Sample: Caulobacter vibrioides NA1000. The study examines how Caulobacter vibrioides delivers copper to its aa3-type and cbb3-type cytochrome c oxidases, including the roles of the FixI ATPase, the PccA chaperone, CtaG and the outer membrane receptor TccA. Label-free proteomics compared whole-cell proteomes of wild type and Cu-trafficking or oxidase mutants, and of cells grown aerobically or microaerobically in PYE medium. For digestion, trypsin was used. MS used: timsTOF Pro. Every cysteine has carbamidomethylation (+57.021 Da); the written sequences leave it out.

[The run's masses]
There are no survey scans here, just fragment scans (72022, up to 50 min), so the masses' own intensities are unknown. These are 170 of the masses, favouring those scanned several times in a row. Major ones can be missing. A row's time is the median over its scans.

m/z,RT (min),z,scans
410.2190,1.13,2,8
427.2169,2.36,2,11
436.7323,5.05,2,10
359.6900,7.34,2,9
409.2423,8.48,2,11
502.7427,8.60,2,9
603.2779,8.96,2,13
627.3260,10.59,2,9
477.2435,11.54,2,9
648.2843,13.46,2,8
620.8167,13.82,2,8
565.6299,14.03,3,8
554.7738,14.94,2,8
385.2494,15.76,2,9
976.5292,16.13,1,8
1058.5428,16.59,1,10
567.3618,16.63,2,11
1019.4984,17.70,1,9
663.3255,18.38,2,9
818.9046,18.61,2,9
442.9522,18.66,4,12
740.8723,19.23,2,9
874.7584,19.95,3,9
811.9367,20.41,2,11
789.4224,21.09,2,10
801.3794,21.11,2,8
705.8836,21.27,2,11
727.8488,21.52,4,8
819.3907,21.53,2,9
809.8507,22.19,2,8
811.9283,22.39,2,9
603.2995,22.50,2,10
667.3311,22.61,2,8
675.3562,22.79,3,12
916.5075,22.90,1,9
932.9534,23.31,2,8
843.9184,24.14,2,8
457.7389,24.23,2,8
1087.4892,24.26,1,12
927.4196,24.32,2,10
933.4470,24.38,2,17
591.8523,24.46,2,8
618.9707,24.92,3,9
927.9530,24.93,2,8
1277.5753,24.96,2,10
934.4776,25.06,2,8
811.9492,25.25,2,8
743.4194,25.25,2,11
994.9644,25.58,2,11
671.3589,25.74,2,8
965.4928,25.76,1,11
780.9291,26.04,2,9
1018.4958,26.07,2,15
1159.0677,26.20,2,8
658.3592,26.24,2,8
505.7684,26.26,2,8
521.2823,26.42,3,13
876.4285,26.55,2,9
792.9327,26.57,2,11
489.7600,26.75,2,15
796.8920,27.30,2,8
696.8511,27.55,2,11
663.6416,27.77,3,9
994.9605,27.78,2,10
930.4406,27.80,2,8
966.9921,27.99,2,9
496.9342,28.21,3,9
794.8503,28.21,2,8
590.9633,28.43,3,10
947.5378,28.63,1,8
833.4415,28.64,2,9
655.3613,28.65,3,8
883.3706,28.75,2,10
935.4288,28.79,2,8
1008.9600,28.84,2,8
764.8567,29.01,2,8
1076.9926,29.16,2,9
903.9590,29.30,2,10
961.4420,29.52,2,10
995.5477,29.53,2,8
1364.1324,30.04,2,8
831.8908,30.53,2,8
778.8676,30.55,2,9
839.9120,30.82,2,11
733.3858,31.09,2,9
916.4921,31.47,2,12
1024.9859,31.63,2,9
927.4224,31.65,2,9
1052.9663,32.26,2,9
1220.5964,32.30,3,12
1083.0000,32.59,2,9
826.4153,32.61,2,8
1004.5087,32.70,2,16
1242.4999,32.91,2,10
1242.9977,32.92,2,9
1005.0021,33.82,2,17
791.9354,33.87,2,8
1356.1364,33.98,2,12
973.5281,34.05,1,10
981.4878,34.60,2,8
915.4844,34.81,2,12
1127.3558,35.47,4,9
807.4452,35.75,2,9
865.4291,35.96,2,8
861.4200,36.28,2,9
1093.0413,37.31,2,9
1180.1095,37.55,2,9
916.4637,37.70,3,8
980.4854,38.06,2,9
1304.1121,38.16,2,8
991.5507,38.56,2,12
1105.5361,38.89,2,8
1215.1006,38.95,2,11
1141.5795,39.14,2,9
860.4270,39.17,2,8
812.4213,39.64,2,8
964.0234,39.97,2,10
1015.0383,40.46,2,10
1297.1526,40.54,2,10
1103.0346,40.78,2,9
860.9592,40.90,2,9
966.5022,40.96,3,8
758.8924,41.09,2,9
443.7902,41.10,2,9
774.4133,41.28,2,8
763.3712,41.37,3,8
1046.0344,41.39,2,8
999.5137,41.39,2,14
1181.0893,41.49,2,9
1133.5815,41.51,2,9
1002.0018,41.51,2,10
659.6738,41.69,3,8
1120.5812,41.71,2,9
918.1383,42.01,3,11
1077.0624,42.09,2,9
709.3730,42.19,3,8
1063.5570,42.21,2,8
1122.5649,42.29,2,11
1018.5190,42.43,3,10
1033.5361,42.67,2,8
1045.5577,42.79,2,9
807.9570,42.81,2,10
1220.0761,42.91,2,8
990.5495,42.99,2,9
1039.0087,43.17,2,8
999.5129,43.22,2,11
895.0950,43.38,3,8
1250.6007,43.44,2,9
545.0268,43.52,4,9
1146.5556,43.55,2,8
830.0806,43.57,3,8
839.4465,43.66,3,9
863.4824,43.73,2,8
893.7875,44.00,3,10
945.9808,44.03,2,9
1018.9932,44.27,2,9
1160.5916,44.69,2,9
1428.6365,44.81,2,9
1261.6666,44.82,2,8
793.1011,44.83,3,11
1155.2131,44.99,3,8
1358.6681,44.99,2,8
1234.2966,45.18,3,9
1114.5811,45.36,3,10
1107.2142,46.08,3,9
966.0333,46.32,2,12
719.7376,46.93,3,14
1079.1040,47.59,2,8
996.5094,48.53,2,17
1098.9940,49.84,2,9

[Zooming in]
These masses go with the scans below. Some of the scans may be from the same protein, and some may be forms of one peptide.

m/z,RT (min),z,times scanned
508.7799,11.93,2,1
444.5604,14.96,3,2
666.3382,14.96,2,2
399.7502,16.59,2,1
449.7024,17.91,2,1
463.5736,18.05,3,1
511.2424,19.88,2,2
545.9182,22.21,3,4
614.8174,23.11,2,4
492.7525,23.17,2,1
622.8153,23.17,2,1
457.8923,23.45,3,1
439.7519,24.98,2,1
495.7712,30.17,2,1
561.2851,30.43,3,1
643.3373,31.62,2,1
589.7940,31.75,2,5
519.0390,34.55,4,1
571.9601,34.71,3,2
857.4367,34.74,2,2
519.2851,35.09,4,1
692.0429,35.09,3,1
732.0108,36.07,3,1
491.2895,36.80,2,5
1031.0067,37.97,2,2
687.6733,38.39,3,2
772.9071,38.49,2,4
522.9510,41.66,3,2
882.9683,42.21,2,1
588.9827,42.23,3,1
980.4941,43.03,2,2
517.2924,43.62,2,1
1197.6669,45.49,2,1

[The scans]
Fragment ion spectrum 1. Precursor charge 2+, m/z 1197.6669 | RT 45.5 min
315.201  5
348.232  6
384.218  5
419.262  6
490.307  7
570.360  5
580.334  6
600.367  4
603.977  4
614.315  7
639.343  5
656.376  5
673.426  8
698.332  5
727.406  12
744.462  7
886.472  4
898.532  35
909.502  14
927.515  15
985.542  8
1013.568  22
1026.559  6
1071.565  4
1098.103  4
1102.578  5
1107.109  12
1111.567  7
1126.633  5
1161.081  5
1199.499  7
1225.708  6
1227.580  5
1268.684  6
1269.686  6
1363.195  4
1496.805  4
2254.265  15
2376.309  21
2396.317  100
Explained peaks: y7 at 673.426; y8 at 744.462; y10 at 898.532; y11 at 1013.568; y12 at 1126.633; y13 at 1225.708; b8 at 727.406; b10 at 927.515; b14 at 1268.684; b16 at 1496.805; b10-H2O at 909.502; b14 13C at 1269.686
Interpretation: IAGLAATETVGGQVLDPGAALAASLK
Reliability: 0.90

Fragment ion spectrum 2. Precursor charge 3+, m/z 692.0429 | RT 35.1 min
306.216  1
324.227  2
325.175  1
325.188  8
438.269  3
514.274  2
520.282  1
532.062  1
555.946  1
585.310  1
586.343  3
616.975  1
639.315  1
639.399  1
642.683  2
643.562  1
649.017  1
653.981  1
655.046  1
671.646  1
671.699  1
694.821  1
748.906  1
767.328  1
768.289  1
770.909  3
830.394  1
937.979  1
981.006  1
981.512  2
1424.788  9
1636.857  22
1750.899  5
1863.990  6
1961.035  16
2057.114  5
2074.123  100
Explained peaks: y4 at 586.343; y12 at 1424.788; y14 at 1636.857; y15 at 1750.899; y16 at 1863.990; y17 at 1961.035; y17++ at 981.006; b3 at 324.227; b4 at 438.269; b3-H2O at 306.216; prec at 2074.123; int(PLN) at 325.188; y17++ 13C at 981.512
Interpretation: LPLNPN[Deamidated]GRPNSDVLKPWR
Reliability: 0.75

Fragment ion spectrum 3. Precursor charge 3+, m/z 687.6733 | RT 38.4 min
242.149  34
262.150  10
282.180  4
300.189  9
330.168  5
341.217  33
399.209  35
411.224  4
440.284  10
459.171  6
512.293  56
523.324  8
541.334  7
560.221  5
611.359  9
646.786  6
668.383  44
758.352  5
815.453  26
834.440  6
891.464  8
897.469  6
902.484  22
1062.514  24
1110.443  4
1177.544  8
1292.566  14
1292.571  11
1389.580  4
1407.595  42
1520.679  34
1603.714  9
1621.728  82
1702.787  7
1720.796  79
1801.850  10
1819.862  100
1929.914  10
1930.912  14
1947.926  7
Explained peaks: y2 at 262.150; y3 at 399.209; y4 at 512.293; y5 at 611.359; y6 at 668.383; y7 at 815.453; y8 at 902.484; y9 at 1062.514; y10 at 1177.544; y11 at 1292.571; y11++ at 646.786; y12 at 1407.595; y13 at 1520.679; y14 at 1621.728; y15 at 1720.796; y16 at 1819.862; y17 at 1947.926; b2 at 242.149; b3 at 341.217; b4 at 440.284; b5 at 541.334; y12-H2O at 1389.580; y14-H2O at 1603.714; y15-H2O at 1702.787; y16-H2O at 1801.850; y17-H2O at 1929.914; y17-NH3 at 1930.912; b5-H2O at 523.324; int(VVT-H2O) at 282.180; int(VVT) at 300.189; int(TLD) at 330.168; int(LDDD) at 459.171
Interpretation: LQVVTLDDDCSFGVLHSR
Reliability: 0.99

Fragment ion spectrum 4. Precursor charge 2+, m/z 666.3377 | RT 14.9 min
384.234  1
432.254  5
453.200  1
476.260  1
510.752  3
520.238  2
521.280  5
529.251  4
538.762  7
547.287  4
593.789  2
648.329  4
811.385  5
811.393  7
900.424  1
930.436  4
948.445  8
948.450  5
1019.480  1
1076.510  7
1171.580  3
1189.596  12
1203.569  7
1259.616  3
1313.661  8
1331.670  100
Explained peaks: y3 at 432.254; y4 at 547.287; y5 at 648.329; y6 at 811.393; y7 at 948.450; y8 at 1019.480; y9 at 1076.510; y9++ at 538.762; y10 at 1189.596; b6 at 521.280; b9 at 900.424; y7-H2O at 930.436; y10-H2O at 1171.580; prec at 1331.670
Interpretation: AALGAHYTDREK
Reliability: 0.99

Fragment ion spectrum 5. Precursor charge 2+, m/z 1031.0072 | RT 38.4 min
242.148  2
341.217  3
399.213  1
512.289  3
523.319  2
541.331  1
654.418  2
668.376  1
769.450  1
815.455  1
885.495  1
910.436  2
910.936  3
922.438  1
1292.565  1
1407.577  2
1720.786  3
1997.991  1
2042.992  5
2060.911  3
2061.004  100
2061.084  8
The same neutral mass as scan 3, at another charge and at about the same time. Shared peaks include that scan's b5, y3, y4, y6, y7, y11, y12 and y15.
Explained peaks: y3 at 399.213; y4 at 512.289; y6 at 668.376; y7 at 815.455; y11 at 1292.565; y12 at 1407.577; y15 at 1720.786; y16++ at 910.436; b2 at 242.148; b3 at 341.217; b5 at 541.331; b6 at 654.418; b7 at 769.450; b5-H2O at 523.319; prec at 2061.004; y16++ 13C at 910.936
Interpretation: LQVVTLDDDCSFGVLHSR
Reliability: 0.99

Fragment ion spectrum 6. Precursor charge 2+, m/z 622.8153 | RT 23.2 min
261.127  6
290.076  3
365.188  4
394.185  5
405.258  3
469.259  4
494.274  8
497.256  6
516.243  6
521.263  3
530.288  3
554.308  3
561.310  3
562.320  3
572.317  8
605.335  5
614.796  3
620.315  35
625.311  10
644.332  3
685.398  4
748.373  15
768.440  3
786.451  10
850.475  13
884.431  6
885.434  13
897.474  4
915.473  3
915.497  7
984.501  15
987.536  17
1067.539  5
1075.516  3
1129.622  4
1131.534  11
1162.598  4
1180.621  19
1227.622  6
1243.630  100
Explained peaks: y6 at 620.315; y7 at 748.373; y8 at 885.434; y9 at 984.501; y10 at 1131.534; b2 at 261.127; b4 at 497.256; b5 at 625.311; y10-CH4SO at 1067.539; b5-CH4SO at 561.310; a4 at 469.259
Interpretation: IM[Oxidation]VHQPSGGFR
Reliability: 0.99

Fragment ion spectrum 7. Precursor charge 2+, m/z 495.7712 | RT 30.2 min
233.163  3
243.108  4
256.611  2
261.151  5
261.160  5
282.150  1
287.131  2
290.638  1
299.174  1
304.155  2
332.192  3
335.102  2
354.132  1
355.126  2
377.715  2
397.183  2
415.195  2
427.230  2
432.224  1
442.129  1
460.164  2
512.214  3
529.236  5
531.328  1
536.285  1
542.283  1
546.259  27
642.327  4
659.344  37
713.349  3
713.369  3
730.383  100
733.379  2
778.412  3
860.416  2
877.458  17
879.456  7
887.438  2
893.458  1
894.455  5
Explained peaks: y3 at 432.224; y4 at 546.259; y5 at 659.344; y6 at 730.383; y7 at 877.458; b2 at 261.160; b3 at 332.192; y2-NH3 at 287.131; y3-NH3 at 415.195; y4-NH3 at 529.236; y5-NH3 at 642.327; y6-NH3 at 713.349; y7-NH3 at 860.416; a2 at 233.163; int(NQ) at 243.108; int(ALNQ) at 427.230
Interpretation: LFALNQER
Reliability: 0.99

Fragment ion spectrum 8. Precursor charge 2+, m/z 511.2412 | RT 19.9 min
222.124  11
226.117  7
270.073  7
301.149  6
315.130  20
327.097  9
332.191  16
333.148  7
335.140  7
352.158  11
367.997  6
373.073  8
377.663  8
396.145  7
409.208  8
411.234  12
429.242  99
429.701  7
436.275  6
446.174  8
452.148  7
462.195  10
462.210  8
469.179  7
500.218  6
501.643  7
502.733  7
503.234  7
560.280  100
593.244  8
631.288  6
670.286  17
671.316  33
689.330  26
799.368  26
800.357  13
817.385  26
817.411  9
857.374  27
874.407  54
Explained peaks: y4 at 332.191; y5 at 429.242; y6 at 560.280; y7 at 689.330; y8 at 817.385; y9 at 874.407; b4 at 462.195; b5 at 593.244; y7-H2O at 671.316; y8-H2O at 799.368; y8-NH3 at 800.357; b9-H2O at 857.374; prec-NH3++ at 502.733; int(PAG) at 226.117; int(GQE) at 315.130; prec-NH3++ 13C at 503.234
Interpretation: FGQEMPAGGK
Reliability: 0.99

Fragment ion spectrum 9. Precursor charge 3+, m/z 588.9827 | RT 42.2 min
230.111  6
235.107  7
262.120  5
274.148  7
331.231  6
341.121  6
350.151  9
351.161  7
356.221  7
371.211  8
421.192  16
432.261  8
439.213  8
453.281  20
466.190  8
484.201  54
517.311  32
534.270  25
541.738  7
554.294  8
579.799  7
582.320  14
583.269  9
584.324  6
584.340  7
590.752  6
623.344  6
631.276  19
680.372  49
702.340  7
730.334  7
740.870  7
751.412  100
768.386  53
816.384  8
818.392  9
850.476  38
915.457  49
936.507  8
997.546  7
Explained peaks: y3 at 331.231; y4 at 517.311; y5 at 680.372; y6 at 751.412; y7 at 850.476; y8 at 997.546; y13++ at 740.870; b5 at 453.281; b6 at 582.320; b8 at 768.386; b9 at 915.457; b11-H2O++ at 534.270; int(AY) at 235.107; int(YW) at 350.151; int(PAEAD) at 484.201
Interpretation: GKVPAEADFVAYWIAK
Reliability: 0.99

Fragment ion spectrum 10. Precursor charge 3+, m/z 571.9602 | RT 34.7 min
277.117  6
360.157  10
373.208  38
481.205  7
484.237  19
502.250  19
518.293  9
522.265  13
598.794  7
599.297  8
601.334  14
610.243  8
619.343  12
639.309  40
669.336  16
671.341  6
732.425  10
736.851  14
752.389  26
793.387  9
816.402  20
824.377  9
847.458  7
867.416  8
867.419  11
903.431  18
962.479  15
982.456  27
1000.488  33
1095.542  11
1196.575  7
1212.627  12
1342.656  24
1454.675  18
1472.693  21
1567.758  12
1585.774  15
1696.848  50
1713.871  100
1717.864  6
Explained peaks: y3 at 373.208; y4 at 502.250; y5 at 639.309; y6 at 752.389; y7 at 867.419; y8 at 982.456; y9 at 1095.542; y10 at 1196.575; y10++ at 598.794; y12 at 1472.693; y12++ at 736.851; y13 at 1585.774; y13++ at 793.387; b4 at 518.293; b5 at 619.343; b6 at 732.425; b7 at 847.458; b8 at 962.479; b10 at 1212.627; b11++ at 671.341; b13 at 1567.758; y4-H2O at 484.237; y12-H2O at 1454.675; b5-H2O at 601.334; prec at 1713.871; int(EF) at 277.117; int(DDLH) at 481.205; y10++ 13C at 599.297
Interpretation: KIEFTLDDLHEPEK
Reliability: 0.99
Looks chimeric with: GSPSFFSPYR, charge 2, m/z 572.77; its peaks: y4 at 522.265; y5 at 669.336; y6 at 816.402; y7 at 903.431; y8 at 1000.488

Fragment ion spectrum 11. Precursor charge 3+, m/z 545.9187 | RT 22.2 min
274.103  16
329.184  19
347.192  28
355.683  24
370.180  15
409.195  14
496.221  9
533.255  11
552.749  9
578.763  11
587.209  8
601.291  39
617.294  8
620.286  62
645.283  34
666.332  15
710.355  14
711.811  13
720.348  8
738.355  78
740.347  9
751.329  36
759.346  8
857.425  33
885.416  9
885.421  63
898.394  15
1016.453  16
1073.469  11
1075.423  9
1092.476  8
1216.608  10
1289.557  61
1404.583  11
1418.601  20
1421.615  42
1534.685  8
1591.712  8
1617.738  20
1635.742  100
Explained peaks: y3 at 347.192; y5 at 533.255; y6 at 620.286; y7 at 751.329; y8 at 898.394; y12 at 1421.615; y13 at 1534.685; b5 at 601.291; b6 at 738.355; b7 at 885.421; b8 at 1016.453; b11 at 1289.557; b11++ at 645.283; b12 at 1418.601; y3-H2O at 329.184; y12-NH3 at 1404.583; y13-NH3++ at 759.346; b6-H2O at 720.348; b10-H2O++ at 578.763; a6 at 710.355; a7 at 857.425; prec at 1635.742; int(SAD) at 274.103; int(RDH) at 409.195
Interpretation: TLDRDHFMSADEAK
Reliability: 0.99

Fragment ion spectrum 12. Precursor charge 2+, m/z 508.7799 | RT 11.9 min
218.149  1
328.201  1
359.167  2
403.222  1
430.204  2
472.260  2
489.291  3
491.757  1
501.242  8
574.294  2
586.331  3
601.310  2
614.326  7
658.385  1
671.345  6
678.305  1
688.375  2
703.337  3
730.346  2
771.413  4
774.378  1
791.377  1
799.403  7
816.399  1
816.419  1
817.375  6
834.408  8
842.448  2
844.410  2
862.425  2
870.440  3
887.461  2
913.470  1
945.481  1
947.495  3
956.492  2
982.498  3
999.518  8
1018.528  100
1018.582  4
Explained peaks: y2 at 218.149; y7 at 658.385; b3 at 359.167; b4 at 430.204; b5 at 501.242; b6 at 614.326; b7 at 671.345; b8 at 799.403; b9 at 870.440; a6 at 586.331; a8 at 771.413; a9 at 842.448
Interpretation: RSDAALGQAK
Reliability: 0.99
Looks chimeric with: KAIEAAEQR, charge 2, m/z 508.28; its peaks: y5 at 574.294; y6 at 703.337; y7 at 816.419; y8 at 887.461

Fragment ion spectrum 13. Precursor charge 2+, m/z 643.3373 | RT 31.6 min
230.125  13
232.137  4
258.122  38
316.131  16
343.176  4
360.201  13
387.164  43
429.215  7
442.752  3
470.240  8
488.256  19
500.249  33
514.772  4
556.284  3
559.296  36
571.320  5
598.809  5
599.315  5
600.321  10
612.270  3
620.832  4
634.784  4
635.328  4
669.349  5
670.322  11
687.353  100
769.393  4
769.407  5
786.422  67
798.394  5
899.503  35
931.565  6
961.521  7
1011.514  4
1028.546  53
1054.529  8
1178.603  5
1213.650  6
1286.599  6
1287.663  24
Explained peaks: y2 at 232.137; y3 at 360.201; y4 at 488.256; y5 at 559.296; y6 at 687.353; y7 at 786.422; y8 at 899.503; y9 at 1028.546; y9++ at 514.772; b2 at 258.122; b3 at 387.164; b4 at 500.249; b5 at 599.315; b9 at 1054.529; y3-NH3 at 343.176; y6-NH3 at 670.322; y7-NH3 at 769.393; y9-NH3 at 1011.514; y10-H2O++ at 598.809; a2 at 230.125; a5 at 571.320; int(WE) at 316.131; int(WEL) at 429.215
Interpretation: AWELVQAQQGR
Reliability: 0.99

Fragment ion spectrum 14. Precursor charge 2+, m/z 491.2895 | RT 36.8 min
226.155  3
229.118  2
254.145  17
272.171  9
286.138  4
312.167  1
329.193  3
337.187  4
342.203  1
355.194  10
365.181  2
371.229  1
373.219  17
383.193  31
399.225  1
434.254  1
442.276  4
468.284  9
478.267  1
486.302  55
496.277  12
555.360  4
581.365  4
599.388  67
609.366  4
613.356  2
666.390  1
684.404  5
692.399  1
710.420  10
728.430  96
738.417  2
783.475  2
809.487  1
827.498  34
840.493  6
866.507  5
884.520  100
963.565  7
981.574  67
Explained peaks: y2 at 272.171; y3 at 373.219; b6 at 609.366; b7 at 710.420; b7-H2O at 692.399; a6 at 581.365; prec at 981.574
Interpretation: LGLEVPTPR
Reliability: 0.85

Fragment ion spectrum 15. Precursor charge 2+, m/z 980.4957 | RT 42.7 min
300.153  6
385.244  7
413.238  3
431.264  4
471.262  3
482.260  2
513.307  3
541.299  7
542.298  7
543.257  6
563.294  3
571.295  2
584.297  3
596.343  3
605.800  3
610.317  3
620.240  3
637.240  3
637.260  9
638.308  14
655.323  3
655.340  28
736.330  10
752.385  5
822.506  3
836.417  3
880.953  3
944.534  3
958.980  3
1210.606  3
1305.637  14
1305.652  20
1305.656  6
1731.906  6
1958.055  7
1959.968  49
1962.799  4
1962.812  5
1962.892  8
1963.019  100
Explained peaks: y5 at 637.260; y6 at 736.330; y11 at 1305.652; b3 at 300.153; b4 at 413.238; b5 at 541.299; b6 at 655.340; b7 at 752.385; y5-NH3 at 620.240; b6-NH3 at 638.308; a4 at 385.244; int(PPYL) at 471.262
Interpretation: ALDLQNPPYLVVSDMER
Reliability: 0.90

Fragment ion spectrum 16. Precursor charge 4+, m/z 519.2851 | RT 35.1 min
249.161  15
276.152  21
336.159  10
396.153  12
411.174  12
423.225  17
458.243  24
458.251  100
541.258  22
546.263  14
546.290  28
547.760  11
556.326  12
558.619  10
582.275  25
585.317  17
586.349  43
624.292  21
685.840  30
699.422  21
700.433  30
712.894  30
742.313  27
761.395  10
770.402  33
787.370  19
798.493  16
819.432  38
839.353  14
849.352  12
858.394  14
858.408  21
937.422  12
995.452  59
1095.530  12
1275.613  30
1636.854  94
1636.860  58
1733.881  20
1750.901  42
Explained peaks: y3 at 458.251; y4 at 586.349; y5 at 699.422; y6 at 798.493; y12++ at 712.894; y13++ at 770.402; y14 at 1636.854; y14+++ at 546.290; y15 at 1750.901; y13-H2O++ at 761.395; y15-NH3 at 1733.881
Interpretation: LPLNPN[Deamidated]GRPNSDVLKPWR
Reliability: 0.90

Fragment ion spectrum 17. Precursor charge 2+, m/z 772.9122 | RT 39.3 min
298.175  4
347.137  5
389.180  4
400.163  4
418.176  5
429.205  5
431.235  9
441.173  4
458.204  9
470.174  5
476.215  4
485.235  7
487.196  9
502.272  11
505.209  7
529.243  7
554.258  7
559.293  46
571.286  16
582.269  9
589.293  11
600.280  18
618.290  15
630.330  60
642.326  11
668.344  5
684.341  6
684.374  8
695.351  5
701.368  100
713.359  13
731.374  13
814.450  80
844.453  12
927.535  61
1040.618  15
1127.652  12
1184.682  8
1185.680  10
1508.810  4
Explained peaks: y4 at 431.235; y5 at 502.272; y6 at 559.293; y7 at 630.330; y8 at 701.368; y9 at 814.450; y10 at 927.535; y11 at 1040.618; y12 at 1127.652; y13 at 1184.682; b5 at 418.176; b6 at 505.209; b7 at 618.290; b8 at 731.374; b9 at 844.453; y8-NH3 at 684.341; b5-H2O at 400.163; b6-H2O at 487.196; b7-H2O at 600.280; b8-H2O at 713.359; int(ASMG) at 347.137; y13 13C at 1185.680
Interpretation: AASMGSLLLAAGAAGQR
Reliability: 0.99

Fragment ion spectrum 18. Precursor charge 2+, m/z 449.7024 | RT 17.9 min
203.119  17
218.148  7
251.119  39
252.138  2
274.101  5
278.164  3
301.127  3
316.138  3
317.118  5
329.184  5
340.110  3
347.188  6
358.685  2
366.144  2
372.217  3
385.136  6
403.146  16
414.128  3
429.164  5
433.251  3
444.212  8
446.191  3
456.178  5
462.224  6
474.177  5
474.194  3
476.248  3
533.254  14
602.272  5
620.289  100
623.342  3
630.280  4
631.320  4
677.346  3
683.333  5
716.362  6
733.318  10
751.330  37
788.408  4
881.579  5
Compared with scan 11, this peptide measures about 737.34 Da lighter. The peaks in common include that scan's y3, y5, y6 and y7.
Explained peaks: y2 at 218.148; y3 at 347.188; y4 at 462.224; y5 at 533.254; y6 at 620.289; y7 at 751.330; b3 at 366.144; y3-H2O at 329.184; y4-H2O at 444.212; y6-H2O at 602.272; y7-H2O at 733.318; a2 at 251.119; int(SAD) at 274.101; int(SADE) at 403.146
Interpretation: FMSADEAK
Reliability: 0.99

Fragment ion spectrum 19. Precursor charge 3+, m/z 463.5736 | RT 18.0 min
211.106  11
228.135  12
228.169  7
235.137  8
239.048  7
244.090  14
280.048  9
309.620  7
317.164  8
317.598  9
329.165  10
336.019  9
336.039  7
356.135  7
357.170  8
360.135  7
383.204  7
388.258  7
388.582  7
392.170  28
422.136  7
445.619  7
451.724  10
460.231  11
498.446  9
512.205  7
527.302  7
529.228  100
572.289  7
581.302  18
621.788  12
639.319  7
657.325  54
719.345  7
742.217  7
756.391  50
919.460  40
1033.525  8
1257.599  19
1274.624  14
Explained peaks: y3 at 392.170; y4 at 529.228; y5 at 657.325; y5++ at 329.165; y6 at 756.391; y7 at 919.460; y7++ at 460.231; y9++ at 581.302; b2 at 228.135; y4-NH3 at 512.205; y7-NH3++ at 451.724; y9-H2O++ at 572.289; y10-H2O at 1257.599; b2-NH3 at 211.106; int(VK) at 228.169
Interpretation: LNEIYVKHCGR
Reliability: 0.99

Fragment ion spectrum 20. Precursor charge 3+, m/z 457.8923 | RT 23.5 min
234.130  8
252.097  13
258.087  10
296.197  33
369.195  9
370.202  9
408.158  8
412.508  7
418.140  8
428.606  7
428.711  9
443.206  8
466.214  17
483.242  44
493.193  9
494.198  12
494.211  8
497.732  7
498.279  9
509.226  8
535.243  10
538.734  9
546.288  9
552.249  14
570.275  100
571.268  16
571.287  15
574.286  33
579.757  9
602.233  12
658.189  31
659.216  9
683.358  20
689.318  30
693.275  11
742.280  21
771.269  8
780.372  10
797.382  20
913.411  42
Explained peaks: y3 at 369.195; y4 at 483.242; y5 at 570.275; y6 at 683.358; y8 at 913.411; y9++ at 538.734; b3 at 296.197; b5 at 574.286; b6 at 689.318; y4-NH3 at 466.214; y7-H2O at 780.372; y10-NH3++ at 579.757; a5 at 546.288; int(VYDD) at 493.193
Interpretation: PVVYDDLSNGHR
Reliability: 0.99

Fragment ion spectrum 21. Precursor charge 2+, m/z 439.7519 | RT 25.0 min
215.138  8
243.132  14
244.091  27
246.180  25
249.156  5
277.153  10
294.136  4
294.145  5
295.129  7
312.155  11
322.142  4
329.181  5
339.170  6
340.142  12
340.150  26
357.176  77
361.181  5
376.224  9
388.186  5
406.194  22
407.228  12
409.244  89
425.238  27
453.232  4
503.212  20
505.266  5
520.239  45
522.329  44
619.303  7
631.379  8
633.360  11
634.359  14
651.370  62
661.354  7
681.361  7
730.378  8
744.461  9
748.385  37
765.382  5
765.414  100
Explained peaks: y2 at 246.180; y3 at 409.244; y4 at 522.329; y5 at 651.370; y6 at 765.414; b3 at 357.176; y5-H2O at 633.360; y6-NH3 at 748.385; b3-H2O at 339.170; b3-NH3 at 340.150; b4-NH3 at 453.232; a3 at 329.181; int(EI-CO) at 215.138; int(EI) at 243.132; int(NE) at 244.091; int(IY) at 277.153; int(IYV) at 376.224; int(EIY-H2O) at 388.186; int(EIY) at 406.194; int(EIYV) at 505.266; int(NEIY) at 520.239
Interpretation: LNEIYVK
Reliability: 0.99

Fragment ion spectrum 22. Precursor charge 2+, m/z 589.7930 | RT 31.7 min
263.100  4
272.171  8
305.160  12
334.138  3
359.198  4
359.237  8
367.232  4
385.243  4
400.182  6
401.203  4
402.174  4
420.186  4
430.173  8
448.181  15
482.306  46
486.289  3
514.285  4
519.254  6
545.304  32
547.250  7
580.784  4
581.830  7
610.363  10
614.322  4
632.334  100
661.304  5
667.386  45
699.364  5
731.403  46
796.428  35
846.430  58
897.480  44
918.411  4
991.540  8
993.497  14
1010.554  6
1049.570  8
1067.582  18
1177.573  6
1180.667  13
Explained peaks: y3 at 359.237; y5 at 545.304; y6 at 632.334; y7 at 731.403; y8 at 846.430; y9 at 993.497; b5 at 448.181; b6 at 547.250; y6-H2O at 614.322; b5-H2O at 430.173; a5 at 420.186; a6 at 519.254; prec-H2O++ at 580.784; int(FD) at 263.100; int(AFD) at 334.138
Interpretation: GGAFDVSGEIAR
Reliability: 0.99

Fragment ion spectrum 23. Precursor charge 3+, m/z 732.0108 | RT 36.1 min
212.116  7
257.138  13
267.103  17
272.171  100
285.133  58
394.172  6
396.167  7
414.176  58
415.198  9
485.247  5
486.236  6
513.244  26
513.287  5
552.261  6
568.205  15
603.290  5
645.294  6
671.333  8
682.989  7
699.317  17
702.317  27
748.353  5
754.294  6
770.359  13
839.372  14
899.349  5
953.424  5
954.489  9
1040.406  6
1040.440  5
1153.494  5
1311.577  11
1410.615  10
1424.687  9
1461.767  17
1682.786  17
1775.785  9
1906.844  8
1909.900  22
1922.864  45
Explained peaks: y2 at 272.171; y6 at 645.294; y7 at 702.317; y8 at 839.372; y13 at 1311.577; y15++ at 748.353; y18 at 1909.900; y19+++ at 682.989; b2 at 285.133; b3 at 414.176; b4 at 513.244; b5 at 699.317; b6 at 770.359; b8 at 954.489; b18 at 1922.864; b3-H2O at 396.167; b18-NH3++ at 953.424; a2 at 257.138; a4 at 485.247; int(EVW) at 415.198; int(EVWA) at 486.236
Interpretation: FHEVWALAAGSWHGSGNDPR
Reliability: 0.99

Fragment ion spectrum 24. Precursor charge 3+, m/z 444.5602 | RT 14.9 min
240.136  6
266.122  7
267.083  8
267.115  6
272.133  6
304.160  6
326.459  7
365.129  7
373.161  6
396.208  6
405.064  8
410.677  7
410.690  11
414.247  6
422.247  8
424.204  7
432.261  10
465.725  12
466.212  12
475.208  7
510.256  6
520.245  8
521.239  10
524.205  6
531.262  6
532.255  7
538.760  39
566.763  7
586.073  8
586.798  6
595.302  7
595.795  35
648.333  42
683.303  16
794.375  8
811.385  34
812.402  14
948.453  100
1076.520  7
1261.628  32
Same neutral mass as scan 4, in a different charge state and at about the same time. The peaks in common include that scan's y3, y5, y6, y7, y9 and y9++.
Explained peaks: y3 at 432.261; y5 at 648.333; y6 at 811.385; y7 at 948.453; y8++ at 510.256; y9 at 1076.520; y9++ at 538.760; y10++ at 595.302; y3-H2O at 414.247; y6-NH3 at 794.375; y7-H2O++ at 465.725; y7-NH3++ at 466.212; y10-NH3++ at 586.798; b10-NH3++ at 520.245
Interpretation: AALGAHYTDREK
Reliability: 0.99

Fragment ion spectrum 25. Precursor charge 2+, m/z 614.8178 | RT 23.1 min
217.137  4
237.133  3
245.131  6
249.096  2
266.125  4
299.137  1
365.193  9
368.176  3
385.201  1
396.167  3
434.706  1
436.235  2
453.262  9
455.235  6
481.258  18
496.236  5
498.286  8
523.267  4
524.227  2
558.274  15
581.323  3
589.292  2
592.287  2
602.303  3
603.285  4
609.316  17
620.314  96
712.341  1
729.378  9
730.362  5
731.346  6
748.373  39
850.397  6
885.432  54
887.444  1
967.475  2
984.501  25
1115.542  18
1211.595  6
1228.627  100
Against scan 6, this peptide measures about 15.99 Da lighter. Shared peaks include scan 6's y6, y7, y8 and y9. Shifted by that mass: that scan's b2 to 245.131, b4 to 481.258, b5 to 609.316, y10 to 1115.542.
Explained peaks: y5 at 523.267; y6 at 620.314; y7 at 748.373; y8 at 885.432; y9 at 984.501; y10 at 1115.542; y10++ at 558.274; b2 at 245.131; b4 at 481.258; b5 at 609.316; y6-H2O at 602.303; y6-NH3 at 603.285; y7-H2O at 730.362; y7-NH3 at 731.346; y8-NH3++ at 434.706; y9-NH3 at 967.475; b5-NH3 at 592.287; a2 at 217.137; a4 at 453.262; a5 at 581.323; prec at 1228.627; int(VH) at 237.133; int(HQ) at 266.125; int(PSGG) at 299.137; int(VHQ) at 365.193; int(MVH) at 368.176; int(MVHQ) at 496.236
Interpretation: IMVHQPSGGFR
Reliability: 0.99

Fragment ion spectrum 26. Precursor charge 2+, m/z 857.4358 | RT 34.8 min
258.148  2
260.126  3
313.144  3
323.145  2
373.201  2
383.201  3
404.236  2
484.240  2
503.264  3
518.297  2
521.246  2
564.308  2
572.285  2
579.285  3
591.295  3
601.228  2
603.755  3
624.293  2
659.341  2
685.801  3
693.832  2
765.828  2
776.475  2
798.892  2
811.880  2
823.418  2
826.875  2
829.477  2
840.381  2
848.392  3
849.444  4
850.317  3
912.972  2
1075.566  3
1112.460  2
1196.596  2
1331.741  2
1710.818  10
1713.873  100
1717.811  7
The same neutral mass as scan 10, in a different charge state and at about the same time. The peaks in common include scan 10's b4, y3 and y10.
Explained peaks: y3 at 373.201; y10 at 1196.596; b4 at 518.297; b9 at 1075.566; y2-H2O at 258.148; y4-H2O at 484.240; prec at 1713.873
Interpretation: KIEFTLDDLHEPEK
Reliability: 0.60

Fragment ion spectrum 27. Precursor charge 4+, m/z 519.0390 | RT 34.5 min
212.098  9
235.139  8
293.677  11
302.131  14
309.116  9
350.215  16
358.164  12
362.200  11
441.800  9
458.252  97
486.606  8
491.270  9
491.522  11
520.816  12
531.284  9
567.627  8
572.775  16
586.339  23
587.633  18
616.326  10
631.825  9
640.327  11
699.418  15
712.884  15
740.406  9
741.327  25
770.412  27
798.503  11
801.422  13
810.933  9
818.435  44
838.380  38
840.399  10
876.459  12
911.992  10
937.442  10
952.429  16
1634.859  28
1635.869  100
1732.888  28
Compared with scan 16, the neutral mass is about 0.98 Da lighter. Recurring here: scan 16's y3, y4, y5, y6 and y12++. Shifted by that mass: that scan's y14 to 1635.869.
Explained peaks: y3 at 458.252; y4 at 586.339; y4++ at 293.677; y5 at 699.418; y5++ at 350.215; y6 at 798.503; y12++ at 712.884; y14 at 1635.869; y14++ at 818.435; y15-NH3 at 1732.888; int(SDV) at 302.131
Interpretation: LPLNPNGRPNSDVLKPWR
Reliability: 0.90

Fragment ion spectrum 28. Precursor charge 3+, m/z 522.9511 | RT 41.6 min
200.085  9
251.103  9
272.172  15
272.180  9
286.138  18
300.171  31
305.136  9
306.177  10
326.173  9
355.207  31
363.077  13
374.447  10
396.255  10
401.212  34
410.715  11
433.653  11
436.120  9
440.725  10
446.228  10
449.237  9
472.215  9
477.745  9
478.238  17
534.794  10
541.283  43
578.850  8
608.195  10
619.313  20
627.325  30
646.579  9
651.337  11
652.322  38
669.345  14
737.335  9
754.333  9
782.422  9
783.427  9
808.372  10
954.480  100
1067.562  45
Explained peaks: y3 at 355.207; y4 at 541.283; y5 at 669.345; y6 at 782.422; y7++ at 449.237; y8 at 954.480; y8++ at 477.745; y9 at 1067.562; y10++ at 627.325; y5-NH3 at 652.322; y7-NH3++ at 440.725; int(IGD) at 286.138; int(LW) at 300.171; int(WIGD) at 472.215; y6 13C at 783.427
Interpretation: VTLWIGDLQWHAK
Reliability: 0.99

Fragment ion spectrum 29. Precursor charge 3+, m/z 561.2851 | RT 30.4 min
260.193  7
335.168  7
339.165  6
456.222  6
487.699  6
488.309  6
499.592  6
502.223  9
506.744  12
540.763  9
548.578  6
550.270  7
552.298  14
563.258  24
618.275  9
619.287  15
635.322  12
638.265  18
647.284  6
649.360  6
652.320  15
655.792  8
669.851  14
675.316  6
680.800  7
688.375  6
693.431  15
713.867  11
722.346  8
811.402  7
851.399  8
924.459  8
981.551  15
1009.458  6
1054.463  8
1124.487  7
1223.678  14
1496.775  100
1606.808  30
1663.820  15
Explained peaks: y4 at 488.309; y8 at 981.551; y10 at 1223.678; y11++ at 669.851; y13 at 1496.775
Interpretation: GQASDIERHAEDIIK
Reliability: 0.99

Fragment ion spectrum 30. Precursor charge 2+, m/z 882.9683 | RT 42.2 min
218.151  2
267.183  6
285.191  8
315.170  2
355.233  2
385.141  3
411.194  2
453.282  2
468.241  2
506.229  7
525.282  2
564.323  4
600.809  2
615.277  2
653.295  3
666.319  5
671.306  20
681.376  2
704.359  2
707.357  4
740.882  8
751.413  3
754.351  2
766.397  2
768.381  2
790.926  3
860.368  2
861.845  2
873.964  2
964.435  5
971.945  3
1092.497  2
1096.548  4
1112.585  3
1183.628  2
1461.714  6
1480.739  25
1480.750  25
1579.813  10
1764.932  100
The same neutral mass as scan 9, at another charge and at about the same time. The peaks in common include that scan's b5, b8, y6 and y13++.
Explained peaks: y2 at 218.151; y6 at 751.413; y9 at 1112.585; y10 at 1183.628; y13 at 1480.750; y13++ at 740.882; y14 at 1579.813; b3 at 285.191; b5 at 453.282; b8 at 768.381; b3-H2O at 267.183; b6-H2O at 564.323; prec-H2O++ at 873.964; prec at 1764.932
Interpretation: GKVPAEADFVAYWIAK
Reliability: 0.99

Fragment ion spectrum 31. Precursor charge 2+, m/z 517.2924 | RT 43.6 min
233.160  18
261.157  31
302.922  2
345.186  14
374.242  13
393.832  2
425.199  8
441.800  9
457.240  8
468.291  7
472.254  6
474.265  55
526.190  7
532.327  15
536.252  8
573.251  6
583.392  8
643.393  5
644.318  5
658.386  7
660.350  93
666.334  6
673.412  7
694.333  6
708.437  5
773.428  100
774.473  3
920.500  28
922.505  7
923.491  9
Explained peaks: y4 at 474.265; y5 at 660.350; y6 at 773.428; y7 at 920.500; b2 at 261.157; b3 at 374.242; b5 at 673.412; y4-NH3 at 457.240
Interpretation: LFIWLDAR
Reliability: 0.99

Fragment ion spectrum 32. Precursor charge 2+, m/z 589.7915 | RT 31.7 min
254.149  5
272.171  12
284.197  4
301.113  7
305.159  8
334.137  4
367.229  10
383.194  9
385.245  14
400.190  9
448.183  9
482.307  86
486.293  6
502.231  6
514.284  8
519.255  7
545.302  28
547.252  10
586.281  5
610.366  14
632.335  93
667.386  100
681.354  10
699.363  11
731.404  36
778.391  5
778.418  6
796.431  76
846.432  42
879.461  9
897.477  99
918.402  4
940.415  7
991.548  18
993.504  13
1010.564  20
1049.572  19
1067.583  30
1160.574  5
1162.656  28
The same precursor as scan 22 and at about the same time. Shared peaks include scan 22's b5, b6, y5, y6, y7, y8 and y9.
Explained peaks: y5 at 545.302; y6 at 632.335; y7 at 731.404; y8 at 846.432; y9 at 993.504; b5 at 448.183; b6 at 547.252; a6 at 519.255
Interpretation: GGAFDVSGEIAR
Reliability: 0.90

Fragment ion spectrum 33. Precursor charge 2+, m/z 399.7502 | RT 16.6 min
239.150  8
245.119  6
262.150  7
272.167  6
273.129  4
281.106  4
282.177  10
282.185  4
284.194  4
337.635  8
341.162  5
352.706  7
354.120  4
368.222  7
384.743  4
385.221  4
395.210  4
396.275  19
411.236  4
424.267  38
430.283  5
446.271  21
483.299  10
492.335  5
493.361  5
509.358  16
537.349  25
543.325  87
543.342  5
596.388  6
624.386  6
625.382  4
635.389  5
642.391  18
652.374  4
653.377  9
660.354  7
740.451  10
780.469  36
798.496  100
Explained peaks: y2 at 262.150; y4 at 446.271; y5 at 543.325; y5++ at 272.167; y6 at 642.391; b4 at 424.267; b5 at 537.349; b6 at 624.386; b2-NH3 at 239.150; a4 at 396.275; a5 at 509.358; a6 at 596.388; prec at 798.496
Interpretation: RVPALSR
Reliability: 0.99

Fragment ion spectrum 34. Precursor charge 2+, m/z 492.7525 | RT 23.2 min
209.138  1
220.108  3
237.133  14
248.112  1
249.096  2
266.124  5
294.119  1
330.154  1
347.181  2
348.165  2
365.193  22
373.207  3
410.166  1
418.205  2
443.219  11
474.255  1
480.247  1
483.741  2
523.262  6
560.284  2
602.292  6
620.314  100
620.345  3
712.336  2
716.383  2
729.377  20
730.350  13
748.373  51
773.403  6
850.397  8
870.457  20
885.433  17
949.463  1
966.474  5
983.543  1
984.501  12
Against scan 25, this peptide measures about 244.13 Da lighter. Shared peaks include that scan's y5, y6, y7 and y8. Shifted by that mass: that scan's b4 to 237.133 (b2 here), b5 to 365.193 (b3 here).
Explained peaks: y5 at 523.262; y6 at 620.314; y7 at 748.373; y8 at 885.433; y8++ at 443.219; b2 at 237.133; b3 at 365.193; b3-H2O at 347.181; b3-NH3 at 348.165; a2 at 209.138; prec at 984.501; int(HQ) at 266.124
Interpretation: VHQPSGGFR
Reliability: 0.99

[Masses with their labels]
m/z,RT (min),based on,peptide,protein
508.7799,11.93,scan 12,RSDAALGQAK,site-specific DNA-methyltransferase (adenine-specific) (A0A0H3C6H9)
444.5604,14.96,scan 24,AALGAHYTDREK,site-specific DNA-methyltransferase (adenine-specific) (A0A0H3C6H9)
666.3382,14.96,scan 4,AALGAHYTDREK,site-specific DNA-methyltransferase (adenine-specific) (A0A0H3C6H9)
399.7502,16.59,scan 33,RVPALSR,site-specific DNA-methyltransferase (adenine-specific) (A0A0H3C6H9)
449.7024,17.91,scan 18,FMSADEAK,clpP
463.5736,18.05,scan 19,LNEIYVKHCGR,clpP
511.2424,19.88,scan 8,FGQEMPAGGK,ldpF
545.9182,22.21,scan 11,TLDRDHFMSADEAK,clpP
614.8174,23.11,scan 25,IMVHQPSGGFR,clpP
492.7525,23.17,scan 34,VHQPSGGFR,clpP
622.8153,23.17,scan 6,IM[Oxidation]VHQPSGGFR,clpP
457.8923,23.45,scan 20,PVVYDDLSNGHR,UDP-glucose 4-epimerase (A0A0H3CAI7)
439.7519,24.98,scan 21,LNEIYVK,clpP
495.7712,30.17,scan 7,LFALNQER,site-specific DNA-methyltransferase (adenine-specific) (A0A0H3C6H9)
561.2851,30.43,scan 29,GQASDIERHAEDIIK,clpP
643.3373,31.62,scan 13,AWELVQAQQGR,site-specific DNA-methyltransferase (adenine-specific) (A0A0H3C6H9)
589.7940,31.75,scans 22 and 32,GGAFDVSGEIAR,site-specific DNA-methyltransferase (adenine-specific) (A0A0H3C6H9)
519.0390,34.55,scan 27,LPLNPNGRPNSDVLKPWR,site-specific DNA-methyltransferase (adenine-specific) (A0A0H3C6H9)
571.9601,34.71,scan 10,KIEFTLDDLHEPEK,site-specific DNA-methyltransferase (adenine-specific) (A0A0H3C6H9)
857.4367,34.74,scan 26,KIEFTLDDLHEPEK (uncertain),"site-specific DNA-methyltransferase (adenine-specific) (A0A0H3C6H9), if the peptide is right"
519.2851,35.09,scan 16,LPLNPN[Deamidated]GRPNSDVLKPWR,site-specific DNA-methyltransferase (adenine-specific) (A0A0H3C6H9)
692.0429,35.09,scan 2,LPLNPN[Deamidated]GRPNSDVLKPWR (uncertain),"site-specific DNA-methyltransferase (adenine-specific) (A0A0H3C6H9), if the peptide is right"
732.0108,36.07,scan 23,FHEVWALAAGSWHGSGNDPR,site-specific DNA-methyltransferase (adenine-specific) (A0A0H3C6H9)
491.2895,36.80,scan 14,LGLEVPTPR,site-specific DNA-methyltransferase (adenine-specific) (A0A0H3C6H9)
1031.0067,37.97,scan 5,LQVVTLDDDCSFGVLHSR,site-specific DNA-methyltransferase (adenine-specific) (A0A0H3C6H9)
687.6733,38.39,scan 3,LQVVTLDDDCSFGVLHSR,site-specific DNA-methyltransferase (adenine-specific) (A0A0H3C6H9)
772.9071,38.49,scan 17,AASMGSLLLAAGAAGQR,clpP
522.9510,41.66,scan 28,VTLWIGDLQWHAK,site-specific DNA-methyltransferase (adenine-specific) (A0A0H3C6H9)
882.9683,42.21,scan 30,GKVPAEADFVAYWIAK,site-specific DNA-methyltransferase (adenine-specific) (A0A0H3C6H9)
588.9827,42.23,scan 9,GKVPAEADFVAYWIAK,site-specific DNA-methyltransferase (adenine-specific) (A0A0H3C6H9)
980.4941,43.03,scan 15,ALDLQNPPYLVVSDMER,site-specific DNA-methyltransferase (adenine-specific) (A0A0H3C6H9)
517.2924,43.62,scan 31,LFIWLDAR,site-specific DNA-methyltransferase (adenine-specific) (A0A0H3C6H9)
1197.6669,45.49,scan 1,IAGLAATETVGGQVLDPGAALAASLK,Di-/tripeptide transporter (A0A0H3CBT4)

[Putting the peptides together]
- Scans 3, 4, 5, 7, 9, 10, 12, 13, 14, 15, 16, 22, 23, 24, 27, 28, 30, 31, 32 and 33: 15 peptides of site-specific DNA-methyltransferase (adenine-specific) (CCNA_00869, A0A0H3C6H9). These scans cover residues 93-109, 123-136, 301-312, 385-394, 441-449, 470-482, 551-577, 676-687, 692-709, 778-784, 796-803, 810-847 and 973-980 of its 985 residues. Scans 2 and 26 may belong here too.
- Scans 6, 11, 17, 18, 19, 21, 25, 29 and 34: 8 peptides of ATP-dependent Clp protease proteolytic subunit (clpP, B8GX16). These scans cover residues 104-120, 128-153, 158-168 and 176-189 of its 209 residues.